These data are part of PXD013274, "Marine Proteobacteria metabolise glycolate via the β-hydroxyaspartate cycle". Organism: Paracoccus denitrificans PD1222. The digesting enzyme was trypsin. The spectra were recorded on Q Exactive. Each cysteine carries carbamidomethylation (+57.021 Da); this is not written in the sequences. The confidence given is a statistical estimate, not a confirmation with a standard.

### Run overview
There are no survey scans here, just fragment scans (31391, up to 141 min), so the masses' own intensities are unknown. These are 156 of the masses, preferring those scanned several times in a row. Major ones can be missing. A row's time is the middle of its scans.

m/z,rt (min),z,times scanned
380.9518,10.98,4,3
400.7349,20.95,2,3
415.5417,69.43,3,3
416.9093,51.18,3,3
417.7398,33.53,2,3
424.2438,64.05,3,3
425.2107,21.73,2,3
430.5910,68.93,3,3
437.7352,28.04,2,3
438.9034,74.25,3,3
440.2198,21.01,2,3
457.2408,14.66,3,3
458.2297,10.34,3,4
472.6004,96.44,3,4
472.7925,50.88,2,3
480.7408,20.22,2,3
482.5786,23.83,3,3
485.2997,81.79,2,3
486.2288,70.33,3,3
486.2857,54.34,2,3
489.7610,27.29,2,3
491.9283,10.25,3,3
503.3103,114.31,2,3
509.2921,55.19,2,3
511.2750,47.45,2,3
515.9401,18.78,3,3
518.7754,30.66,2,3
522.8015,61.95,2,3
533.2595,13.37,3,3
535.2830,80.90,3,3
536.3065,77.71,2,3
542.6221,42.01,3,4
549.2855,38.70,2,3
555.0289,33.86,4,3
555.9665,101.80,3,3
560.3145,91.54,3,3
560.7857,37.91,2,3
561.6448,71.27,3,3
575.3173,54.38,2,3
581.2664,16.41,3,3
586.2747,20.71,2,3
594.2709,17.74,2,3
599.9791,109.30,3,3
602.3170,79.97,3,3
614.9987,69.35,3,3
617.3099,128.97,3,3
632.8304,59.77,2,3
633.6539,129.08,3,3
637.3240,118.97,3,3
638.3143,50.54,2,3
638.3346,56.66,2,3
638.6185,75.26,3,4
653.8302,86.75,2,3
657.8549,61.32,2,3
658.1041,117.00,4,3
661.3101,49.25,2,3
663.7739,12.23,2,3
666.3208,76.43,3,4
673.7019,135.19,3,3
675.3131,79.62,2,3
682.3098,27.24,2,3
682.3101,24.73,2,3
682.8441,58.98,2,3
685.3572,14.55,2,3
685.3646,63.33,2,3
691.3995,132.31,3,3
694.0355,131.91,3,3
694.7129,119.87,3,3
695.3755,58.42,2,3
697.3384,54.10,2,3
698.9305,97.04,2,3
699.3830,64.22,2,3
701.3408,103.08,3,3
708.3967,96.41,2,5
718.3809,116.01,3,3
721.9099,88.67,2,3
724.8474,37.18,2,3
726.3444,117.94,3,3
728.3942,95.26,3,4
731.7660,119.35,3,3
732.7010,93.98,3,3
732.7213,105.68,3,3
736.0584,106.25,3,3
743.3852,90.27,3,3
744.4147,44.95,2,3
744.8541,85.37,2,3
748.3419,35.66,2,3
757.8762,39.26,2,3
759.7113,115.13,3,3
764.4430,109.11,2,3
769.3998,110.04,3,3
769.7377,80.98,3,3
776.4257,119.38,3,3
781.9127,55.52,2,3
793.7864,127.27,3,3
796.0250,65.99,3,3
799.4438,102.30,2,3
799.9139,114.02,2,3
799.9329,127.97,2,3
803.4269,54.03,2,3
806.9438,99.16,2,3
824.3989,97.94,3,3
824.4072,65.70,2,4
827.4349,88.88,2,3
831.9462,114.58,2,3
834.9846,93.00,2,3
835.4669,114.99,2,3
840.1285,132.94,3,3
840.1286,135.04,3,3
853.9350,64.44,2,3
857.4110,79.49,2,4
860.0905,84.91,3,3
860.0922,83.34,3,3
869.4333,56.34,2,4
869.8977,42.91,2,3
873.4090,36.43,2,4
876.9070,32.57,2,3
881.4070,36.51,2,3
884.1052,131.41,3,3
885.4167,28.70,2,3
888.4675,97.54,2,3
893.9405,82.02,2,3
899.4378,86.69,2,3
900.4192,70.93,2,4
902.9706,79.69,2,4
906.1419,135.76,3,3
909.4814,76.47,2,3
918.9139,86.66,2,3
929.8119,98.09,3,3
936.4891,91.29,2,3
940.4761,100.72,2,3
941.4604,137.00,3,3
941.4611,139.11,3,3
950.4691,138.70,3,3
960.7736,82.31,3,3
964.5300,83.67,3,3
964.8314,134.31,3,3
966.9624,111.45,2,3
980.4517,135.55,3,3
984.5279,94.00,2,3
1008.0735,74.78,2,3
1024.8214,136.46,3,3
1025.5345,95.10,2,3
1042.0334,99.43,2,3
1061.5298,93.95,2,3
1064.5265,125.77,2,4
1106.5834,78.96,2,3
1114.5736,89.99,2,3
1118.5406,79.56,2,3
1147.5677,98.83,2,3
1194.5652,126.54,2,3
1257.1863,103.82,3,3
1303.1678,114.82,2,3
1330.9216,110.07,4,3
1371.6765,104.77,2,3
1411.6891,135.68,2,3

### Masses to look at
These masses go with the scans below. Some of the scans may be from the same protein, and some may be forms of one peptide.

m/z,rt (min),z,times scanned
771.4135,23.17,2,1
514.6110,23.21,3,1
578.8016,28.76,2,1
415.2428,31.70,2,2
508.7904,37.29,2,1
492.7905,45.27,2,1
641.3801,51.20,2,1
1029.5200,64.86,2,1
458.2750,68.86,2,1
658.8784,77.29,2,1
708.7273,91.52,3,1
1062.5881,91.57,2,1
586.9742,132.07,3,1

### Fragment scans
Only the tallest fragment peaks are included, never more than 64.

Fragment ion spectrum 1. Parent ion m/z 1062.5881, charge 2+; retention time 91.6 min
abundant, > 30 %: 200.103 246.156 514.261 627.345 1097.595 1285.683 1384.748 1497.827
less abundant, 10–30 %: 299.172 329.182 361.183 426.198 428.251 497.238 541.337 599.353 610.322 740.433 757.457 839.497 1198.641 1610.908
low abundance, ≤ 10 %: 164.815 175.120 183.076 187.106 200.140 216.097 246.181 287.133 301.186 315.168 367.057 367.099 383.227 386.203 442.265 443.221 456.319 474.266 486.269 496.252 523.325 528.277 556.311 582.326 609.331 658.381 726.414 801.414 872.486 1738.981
Peptide matches:
- AQVSGAIIVSTPQDVALIDAR: very high
From: Iron-sulfur cluster carrier protein (Pden_0581, A1AZJ9)
Matched peaks: [(175.120, "y(1)"), (183.076, "b(2)-NH3"), (187.106, "int(VS)"), (200.103, "b(2)"), (216.097, "int(SGA)"), (246.156, "y(2)"), (299.172, "b(3)"), (315.168, "int(QVS)"), (329.182, "int(SGAI)"), (361.183, "y(3)"), (386.203, "b(4)"), (426.198, "b(5)-NH3"), (443.221, "b(5)"), (474.266, "y(4)"), (486.269, "a(6)"), (496.252, "b(6)-H2O"), (497.238, "b(6)-NH3"), (514.261, "b(6)"), (599.353, "a(7)"), (609.331, "b(7)-H2O"), (610.322, "b(7)-NH3"), (627.345, "b(7)"), (658.381, "y(6)"), (740.433, "b(8)"), (757.457, "y(7)"), (839.497, "b(9)"), (872.486, "y(8)"), (1097.595, "y(10)"), (1198.641, "y(11)"), (1285.683, "y(12)"), (1384.748, "y(13)"), (1497.827, "y(14)"), (1610.908, "y(15)"), (1738.981, "y(17)")]

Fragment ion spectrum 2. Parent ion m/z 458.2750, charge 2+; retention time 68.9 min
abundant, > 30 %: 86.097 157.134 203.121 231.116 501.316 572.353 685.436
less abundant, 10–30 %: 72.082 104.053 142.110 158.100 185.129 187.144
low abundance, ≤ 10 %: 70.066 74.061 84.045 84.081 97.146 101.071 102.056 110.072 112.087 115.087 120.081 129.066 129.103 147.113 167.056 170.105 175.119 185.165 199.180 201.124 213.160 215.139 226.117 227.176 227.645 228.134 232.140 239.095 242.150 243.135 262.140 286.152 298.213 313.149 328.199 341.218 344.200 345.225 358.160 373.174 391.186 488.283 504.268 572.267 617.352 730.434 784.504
Peptide matches:
- MVLAGVLGR: very high
From: Peptidase M48, Ste24p (Pden_3987, A1B959)
Matched peaks: [(72.082, "Imm-V"), (86.097, "Imm-L/I"), (101.071, "int(AG-CO)"), (104.053, "Imm-M"), (112.087, "Imm-R-NH3"), (129.066, "int(AG)"), (157.134, "int(LA-CO)"), (175.119, "y(1)"), (185.129, "int(LA)"), (185.165, "int(VL-CO)"), (203.121, "a(2)"), (213.160, "int(VL)"), (228.134, "int(AGV)"), (231.116, "b(2)"), (232.140, "y(2)"), (242.150, "int(LAG)"), (328.199, "y(3)-NH3"), (341.218, "int(VLAG)"), (344.200, "b(3)"), (345.225, "y(3)"), (501.316, "y(5)"), (572.353, "y(6)"), (685.436, "y(7)"), (784.504, "y(8)")]

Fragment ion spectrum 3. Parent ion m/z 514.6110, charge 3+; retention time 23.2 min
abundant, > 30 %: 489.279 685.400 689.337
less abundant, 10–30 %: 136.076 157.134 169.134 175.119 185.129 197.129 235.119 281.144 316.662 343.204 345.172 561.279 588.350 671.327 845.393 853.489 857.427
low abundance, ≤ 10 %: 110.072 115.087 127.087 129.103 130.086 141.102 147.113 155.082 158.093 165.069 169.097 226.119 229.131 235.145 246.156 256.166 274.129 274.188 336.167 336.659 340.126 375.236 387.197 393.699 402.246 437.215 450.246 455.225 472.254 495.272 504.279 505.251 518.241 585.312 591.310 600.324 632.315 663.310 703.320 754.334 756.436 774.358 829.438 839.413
Peptide matches:
- HPTPQAGPAPVSGVAR: very high
From: Iron-sulfur cluster carrier protein (Pden_0581, A1AZJ9)
Matched peaks: [(110.072, "Imm-H"), (127.087, "int(GP-CO)"), (141.102, "int(PA-CO)"), (155.082, "int(GP)"), (158.093, "y(1)-NH3"), (169.097, "int(PA)"), (169.134, "int(PV-CO)"), (175.119, "y(1)"), (197.129, "int(PV)"), (226.119, "int(PQ)"), (229.131, "y(2)-NH3"), (235.119, "b(2)"), (246.156, "y(2)"), (281.144, "b(5) 2+"), (316.662, "b(6) 2+"), (336.167, "b(3)"), (336.659, "b(7)-NH3 2+"), (343.204, "y(7) 2+"), (345.172, "b(7) 2+"), (393.699, "b(8) 2+"), (402.246, "y(4)"), (472.254, "y(5)-NH3"), (489.279, "y(5)"), (561.279, "b(5)"), (588.350, "y(6)"), (632.315, "b(6)"), (671.327, "b(7)-H2O"), (685.400, "y(7)"), (689.337, "b(7)"), (756.436, "y(8)"), (839.413, "b(9)-H2O"), (853.489, "y(9)"), (857.427, "b(9)")]

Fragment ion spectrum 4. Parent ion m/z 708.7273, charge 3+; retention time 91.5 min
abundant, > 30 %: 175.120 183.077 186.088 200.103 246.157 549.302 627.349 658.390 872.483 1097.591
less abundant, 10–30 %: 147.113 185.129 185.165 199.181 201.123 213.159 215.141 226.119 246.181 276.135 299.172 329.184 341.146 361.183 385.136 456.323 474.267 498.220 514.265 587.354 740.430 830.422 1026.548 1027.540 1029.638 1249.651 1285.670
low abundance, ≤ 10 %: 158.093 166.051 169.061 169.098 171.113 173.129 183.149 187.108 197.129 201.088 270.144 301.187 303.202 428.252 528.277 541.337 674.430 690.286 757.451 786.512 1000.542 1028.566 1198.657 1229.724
The same neutral mass as scan 1, in a different charge state and at about the same time. Recurring here: that scan's y(3), y(4), y(6), y(7), y(8), y(10), y(11) and y(12).
Peptide matches:
- AQVSGAIIVSTPQDVALIDAR: very high
From: Iron-sulfur cluster carrier protein (Pden_0581, A1AZJ9)
Matched peaks: [(158.093, "y(1)-NH3"), (169.098, "int(VS-H2O)"), (171.113, "int(VA)"), (175.120, "y(1)"), (183.077, "b(2)-NH3"), (185.129, "int(AI)"), (185.165, "int(IV-CO)"), (187.108, "int(VS)"), (200.103, "b(2)"), (213.159, "int(IV)"), (226.119, "int(PQ)"), (246.157, "y(2)"), (299.172, "b(3)"), (329.184, "int(SGAI)"), (341.146, "int(PQD)"), (361.183, "y(3)"), (474.267, "y(4)"), (514.265, "b(6)"), (549.302, "y(10) 2+"), (587.354, "y(5)"), (627.349, "b(7)"), (658.390, "y(6)"), (740.430, "b(8)"), (757.451, "y(7)"), (872.483, "y(8)"), (1000.542, "y(9)"), (1097.591, "y(10)"), (1198.657, "y(11)"), (1285.670, "y(12)")]

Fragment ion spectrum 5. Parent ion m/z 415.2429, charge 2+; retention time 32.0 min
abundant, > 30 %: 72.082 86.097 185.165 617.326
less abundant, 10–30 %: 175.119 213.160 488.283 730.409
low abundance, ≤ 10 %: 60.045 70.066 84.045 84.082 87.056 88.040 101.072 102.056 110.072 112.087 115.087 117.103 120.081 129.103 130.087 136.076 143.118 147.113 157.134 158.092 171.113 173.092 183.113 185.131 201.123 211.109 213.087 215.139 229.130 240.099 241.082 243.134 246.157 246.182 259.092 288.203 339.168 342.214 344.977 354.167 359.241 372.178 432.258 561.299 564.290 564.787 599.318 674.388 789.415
Peptide matches:
- VLEELAR: very high
From: Iron-sulfur cluster carrier protein (Pden_0581, A1AZJ9)
Matched peaks: [(72.082, "Imm-V"), (84.045, "Imm-E-H2O"), (86.097, "Imm-L/I"), (102.056, "Imm-E"), (112.087, "Imm-R-NH3"), (158.092, "y(1)-NH3"), (175.119, "y(1)"), (185.165, "a(2)"), (213.160, "b(2)"), (215.139, "int(LE-CO)"), (229.130, "y(2)-NH3"), (241.082, "int(EE-H2O)"), (243.134, "int(LE)"), (246.157, "y(2)"), (259.092, "int(EE)"), (342.214, "y(3)-NH3"), (354.167, "int(LEE-H2O)"), (359.241, "y(3)"), (372.178, "int(LEE)"), (488.283, "y(4)"), (599.318, "y(5)-H2O"), (617.326, "y(5)"), (730.409, "y(6)")]

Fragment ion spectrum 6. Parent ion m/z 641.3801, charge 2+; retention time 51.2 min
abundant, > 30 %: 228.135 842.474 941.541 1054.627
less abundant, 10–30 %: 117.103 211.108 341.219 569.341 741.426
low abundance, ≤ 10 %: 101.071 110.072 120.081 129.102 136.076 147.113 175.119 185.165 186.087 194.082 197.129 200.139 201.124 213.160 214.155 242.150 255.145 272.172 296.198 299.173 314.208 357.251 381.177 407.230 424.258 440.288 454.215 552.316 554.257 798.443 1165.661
Peptide matches:
- VQIVTTAPTVPR: very high
From: Iron-sulfur cluster carrier protein (Pden_0581, A1AZJ9)
Matched peaks: [(101.071, "Imm-Q"), (175.119, "y(1)"), (185.165, "int(IV-CO)"), (197.129, "int(VP)"), (200.139, "a(2)"), (201.124, "int(VT)"), (211.108, "b(2)-NH3"), (213.160, "int(IV)"), (214.155, "int(QI-CO)"), (228.135, "b(2)"), (242.150, "int(QI)"), (255.145, "y(2)-NH3"), (272.172, "y(2)"), (296.198, "int(IVT-H2O)"), (314.208, "int(IVT)"), (341.219, "b(3)"), (440.288, "b(4)"), (552.316, "y(5)-NH3"), (569.341, "y(5)"), (741.426, "y(7)"), (842.474, "y(8)"), (941.541, "y(9)"), (1054.627, "y(10)"), (1165.661, "y(11)-NH3")]

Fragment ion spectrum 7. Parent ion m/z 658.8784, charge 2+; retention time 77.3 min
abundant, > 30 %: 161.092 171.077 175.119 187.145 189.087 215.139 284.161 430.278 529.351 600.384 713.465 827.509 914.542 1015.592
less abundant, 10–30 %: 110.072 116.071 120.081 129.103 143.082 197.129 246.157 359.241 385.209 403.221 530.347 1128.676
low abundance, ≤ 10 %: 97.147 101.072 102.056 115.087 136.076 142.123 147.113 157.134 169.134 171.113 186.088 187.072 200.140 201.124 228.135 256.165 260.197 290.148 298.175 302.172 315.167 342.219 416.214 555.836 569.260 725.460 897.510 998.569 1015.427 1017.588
Peptide matches:
- STLTSNLAVALAR: very high
From: Iron-sulfur cluster carrier protein (Pden_0581, A1AZJ9)
Matched peaks: [(161.092, "a(2)"), (171.077, "b(2)-H2O"), (171.113, "int(AV)"), (175.119, "y(1)"), (187.145, "int(TL-CO)"), (189.087, "b(2)"), (197.129, "int(TL-H2O)"), (200.140, "int(NL-CO)"), (215.139, "int(TL)"), (228.135, "int(NL)"), (246.157, "y(2)"), (256.165, "int(ALA)"), (284.161, "b(3)-H2O"), (302.172, "b(3)"), (315.167, "int(SNL)"), (359.241, "y(3)"), (385.209, "b(4)-H2O"), (403.221, "b(4)"), (416.214, "int(LTSN)"), (430.278, "y(4)"), (529.351, "y(5)"), (555.836, "y(11)-H2O 2+"), (600.384, "y(6)"), (713.465, "y(7)"), (827.509, "y(8)"), (897.510, "y(9)-NH3"), (914.542, "y(9)"), (998.569, "y(10)-NH3"), (1015.592, "y(10)"), (1128.676, "y(11)")]

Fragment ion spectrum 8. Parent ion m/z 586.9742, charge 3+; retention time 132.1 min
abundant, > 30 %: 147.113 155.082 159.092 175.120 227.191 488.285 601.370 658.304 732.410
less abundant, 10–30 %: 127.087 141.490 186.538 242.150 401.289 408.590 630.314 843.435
Peptide matches:
- GPMLMGALQQMLNQVK: high
From: Iron-sulfur cluster carrier protein (Pden_0581, A1AZJ9)
Matched peaks: [(127.087, "a(2)"), (147.113, "y(1)"), (155.082, "b(2)"), (242.150, "int(LQ)"), (488.285, "y(4)"), (601.370, "y(5)"), (630.314, "a(7)"), (658.304, "b(7)"), (732.410, "y(6)"), (843.435, "y(7)-NH3")]

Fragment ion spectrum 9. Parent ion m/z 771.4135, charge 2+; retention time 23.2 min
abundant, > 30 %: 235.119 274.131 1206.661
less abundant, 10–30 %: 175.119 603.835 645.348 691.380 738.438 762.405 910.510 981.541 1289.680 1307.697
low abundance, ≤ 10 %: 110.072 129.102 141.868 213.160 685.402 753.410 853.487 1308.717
Same neutral mass as scan 3, in a different charge state and at about the same time. Recurring here: that scan's b(2), y(1), y(7) and y(9).
Peptide matches:
- HPTPQAGPAPVSGVAR: high
From: Iron-sulfur cluster carrier protein (Pden_0581, A1AZJ9)
Matched peaks: [(110.072, "Imm-H"), (175.119, "y(1)"), (235.119, "b(2)"), (603.835, "y(13) 2+"), (645.348, "y(14)-H2O 2+"), (685.402, "y(7)"), (762.405, "parent-H2O 2+"), (853.487, "y(9)"), (910.510, "y(10)"), (981.541, "y(11)"), (1206.661, "y(13)"), (1289.680, "y(14)-H2O"), (1307.697, "y(14)")]

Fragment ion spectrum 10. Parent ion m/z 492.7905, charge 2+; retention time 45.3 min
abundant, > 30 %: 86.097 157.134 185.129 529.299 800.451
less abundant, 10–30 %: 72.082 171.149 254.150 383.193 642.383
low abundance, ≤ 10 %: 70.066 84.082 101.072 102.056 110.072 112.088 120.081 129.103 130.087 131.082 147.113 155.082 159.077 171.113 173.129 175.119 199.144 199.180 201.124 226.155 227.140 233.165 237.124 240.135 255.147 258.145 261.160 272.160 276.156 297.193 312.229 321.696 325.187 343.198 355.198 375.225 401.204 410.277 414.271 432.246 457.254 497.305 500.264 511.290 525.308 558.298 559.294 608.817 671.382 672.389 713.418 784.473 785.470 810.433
Peptide matches:
- ALSALPGVEK: very high
From: Iron-sulfur cluster carrier protein (Pden_0581, A1AZJ9)
Matched peaks: [(70.066, "Imm-P"), (72.082, "Imm-V"), (84.082, "Imm-K-NH3"), (86.097, "Imm-L/I"), (102.056, "Imm-E"), (129.103, "y(1)-H2O"), (130.087, "y(1)-NH3"), (131.082, "int(SA-CO)"), (147.113, "y(1)"), (155.082, "int(PG)"), (157.134, "a(2)"), (159.077, "int(SA)"), (173.129, "int(LS-CO)"), (185.129, "b(2)"), (201.124, "int(LS)"), (254.150, "b(3)-H2O"), (258.145, "y(2)-H2O"), (272.160, "b(3)"), (276.156, "y(2)"), (321.696, "y(6) 2+"), (325.187, "b(4)-H2O"), (343.198, "b(4)"), (375.225, "y(3)"), (383.193, "int(PGVE)"), (432.246, "y(4)"), (511.290, "y(5)-H2O"), (529.299, "y(5)"), (642.383, "y(6)"), (713.418, "y(7)"), (800.451, "y(8)")]

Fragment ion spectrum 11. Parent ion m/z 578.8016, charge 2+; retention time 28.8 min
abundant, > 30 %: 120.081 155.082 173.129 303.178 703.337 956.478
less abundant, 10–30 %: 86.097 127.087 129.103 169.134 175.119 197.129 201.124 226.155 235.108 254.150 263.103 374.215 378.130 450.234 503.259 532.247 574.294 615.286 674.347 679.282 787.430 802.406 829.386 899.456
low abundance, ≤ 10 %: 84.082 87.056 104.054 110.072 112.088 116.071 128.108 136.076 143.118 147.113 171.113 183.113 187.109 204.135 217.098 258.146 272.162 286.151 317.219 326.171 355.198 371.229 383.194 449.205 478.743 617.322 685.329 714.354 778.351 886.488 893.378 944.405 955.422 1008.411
Peptide matches:
- SLGPVEAEAQR: very high
From: Iron-sulfur cluster carrier protein (Pden_0581, A1AZJ9)
Matched peaks: [(86.097, "Imm-L/I"), (112.088, "Imm-R-NH3"), (127.087, "int(GP-CO)"), (143.118, "int(LG-CO)"), (155.082, "int(GP)"), (169.134, "int(PV-CO)"), (171.113, "int(LG)"), (173.129, "a(2)"), (175.119, "y(1)"), (183.113, "b(2)-H2O"), (197.129, "int(PV)"), (201.124, "b(2)"), (254.150, "int(GPV)"), (258.146, "b(3)"), (286.151, "y(2)-NH3"), (303.178, "y(2)"), (326.171, "int(PVE)"), (355.198, "b(4)"), (374.215, "y(3)"), (383.194, "int(GPVE)"), (450.234, "y(8) 2+"), (478.743, "y(9) 2+"), (503.259, "y(4)"), (574.294, "y(5)"), (685.329, "y(6)-H2O"), (703.337, "y(6)"), (802.406, "y(7)"), (899.456, "y(8)"), (956.478, "y(9)")]
Likely co-fragmented peptide: FDDVM(+15.99)NDQR, charge 2, m/z 578.24; its peaks: b(2) 263.103, b(3) 378.130, y(4) 532.247, y(5) 679.282, y(6) 778.351, y(7) 893.378, y(8) 1008.411

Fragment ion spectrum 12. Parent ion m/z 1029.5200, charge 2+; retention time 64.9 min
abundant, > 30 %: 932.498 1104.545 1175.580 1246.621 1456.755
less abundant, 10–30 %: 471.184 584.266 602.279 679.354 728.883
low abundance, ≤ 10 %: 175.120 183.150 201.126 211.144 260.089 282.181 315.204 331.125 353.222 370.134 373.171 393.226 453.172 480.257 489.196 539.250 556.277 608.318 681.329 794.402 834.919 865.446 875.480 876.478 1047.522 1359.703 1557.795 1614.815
Peptide matches:
- LSGDAGTPIAAGDGPVAQSFAR: very high
From: Iron-sulfur cluster carrier protein (Pden_0581, A1AZJ9)
Matched peaks: [(175.120, "y(1)"), (183.150, "int(PI-CO)"), (201.126, "b(2)"), (211.144, "int(PI)"), (260.089, "int(SGD)"), (282.181, "int(PIA)"), (331.125, "int(SGDA)"), (373.171, "b(4)"), (393.226, "y(3)"), (480.257, "y(4)"), (584.266, "b(7)-H2O"), (602.279, "b(7)"), (608.318, "y(5)"), (679.354, "y(6)"), (681.329, "b(8)-H2O"), (728.883, "y(15) 2+"), (794.402, "b(9)-H2O"), (834.919, "y(18)-NH3 2+"), (865.446, "b(10)-H2O"), (875.480, "y(8)"), (876.478, "y(8) iso1"), (932.498, "y(9)"), (1047.522, "y(10)"), (1104.545, "y(11)"), (1175.580, "y(12)"), (1246.621, "y(13)"), (1359.703, "y(14)"), (1456.755, "y(15)"), (1557.795, "y(16)"), (1614.815, "y(17)")]

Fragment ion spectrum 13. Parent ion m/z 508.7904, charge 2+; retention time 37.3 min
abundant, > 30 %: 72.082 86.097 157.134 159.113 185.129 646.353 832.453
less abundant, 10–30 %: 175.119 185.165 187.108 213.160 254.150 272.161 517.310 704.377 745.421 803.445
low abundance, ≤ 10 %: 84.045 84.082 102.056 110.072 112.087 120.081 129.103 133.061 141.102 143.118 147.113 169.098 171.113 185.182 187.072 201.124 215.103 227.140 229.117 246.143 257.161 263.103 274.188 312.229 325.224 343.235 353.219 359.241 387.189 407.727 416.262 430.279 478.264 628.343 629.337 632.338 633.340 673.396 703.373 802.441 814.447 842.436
Peptide matches:
- ALSVESGVVR: very high
From: Iron-sulfur cluster carrier protein (Pden_0581, A1AZJ9)
Matched peaks: [(72.082, "Imm-V"), (84.045, "Imm-E-H2O"), (86.097, "Imm-L/I"), (102.056, "Imm-E"), (112.087, "Imm-R-NH3"), (157.134, "a(2)"), (159.113, "int(SV-CO)"), (169.098, "int(SV-H2O)"), (175.119, "y(1)"), (185.129, "b(2)"), (187.108, "int(SV)"), (201.124, "int(LS)"), (229.117, "int(VE)"), (254.150, "b(3)-H2O"), (257.161, "y(2)-NH3"), (272.161, "b(3)"), (274.188, "y(2)"), (353.219, "b(4)-H2O"), (407.727, "y(8)-H2O 2+"), (430.279, "y(4)"), (517.310, "y(5)"), (628.343, "y(6)-H2O"), (646.353, "y(6)"), (745.421, "y(7)"), (814.447, "y(8)-H2O"), (832.453, "y(8)")]
Likely co-fragmented peptide: VLVATDVAAR, charge 2, m/z 507.80; its peaks: b(2) 213.160, b(3) 312.229, y(4) 416.262, y(6) 632.338, y(7) 703.373, y(8) 802.441

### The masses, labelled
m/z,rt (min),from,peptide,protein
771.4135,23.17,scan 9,HPTPQAGPAPVSGVAR,Iron-sulfur cluster carrier protein (A1AZJ9)
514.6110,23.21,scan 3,HPTPQAGPAPVSGVAR,Iron-sulfur cluster carrier protein (A1AZJ9)
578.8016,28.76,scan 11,SLGPVEAEAQR,Iron-sulfur cluster carrier protein (A1AZJ9)
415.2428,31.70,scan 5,VLEELAR,Iron-sulfur cluster carrier protein (A1AZJ9)
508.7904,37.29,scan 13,ALSVESGVVR,Iron-sulfur cluster carrier protein (A1AZJ9)
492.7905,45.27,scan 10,ALSALPGVEK,Iron-sulfur cluster carrier protein (A1AZJ9)
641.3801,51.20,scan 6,VQIVTTAPTVPR,Iron-sulfur cluster carrier protein (A1AZJ9)
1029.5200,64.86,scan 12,LSGDAGTPIAAGDGPVAQSFAR,Iron-sulfur cluster carrier protein (A1AZJ9)
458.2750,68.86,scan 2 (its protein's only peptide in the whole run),MVLAGVLGR,"Peptidase M48, Ste24p (A1B959) (rests on one peptide)"
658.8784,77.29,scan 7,STLTSNLAVALAR,Iron-sulfur cluster carrier protein (A1AZJ9)
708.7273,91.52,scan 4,AQVSGAIIVSTPQDVALIDAR,Iron-sulfur cluster carrier protein (A1AZJ9)
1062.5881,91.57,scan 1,AQVSGAIIVSTPQDVALIDAR,Iron-sulfur cluster carrier protein (A1AZJ9)
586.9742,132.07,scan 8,GPMLMGALQQMLNQVK,Iron-sulfur cluster carrier protein (A1AZJ9)

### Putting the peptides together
- Scans 1, 3, 4, 5, 6, 7, 8, 9, 10, 11, 12 and 13: 10 peptides of Iron-sulfur cluster carrier protein (Pden_0581, A1AZJ9). These scans cover residues 8-14, 31-40, 52-84, 108-123, 137-149, 211-226, 252-272 and 335-356 of its 367 residues.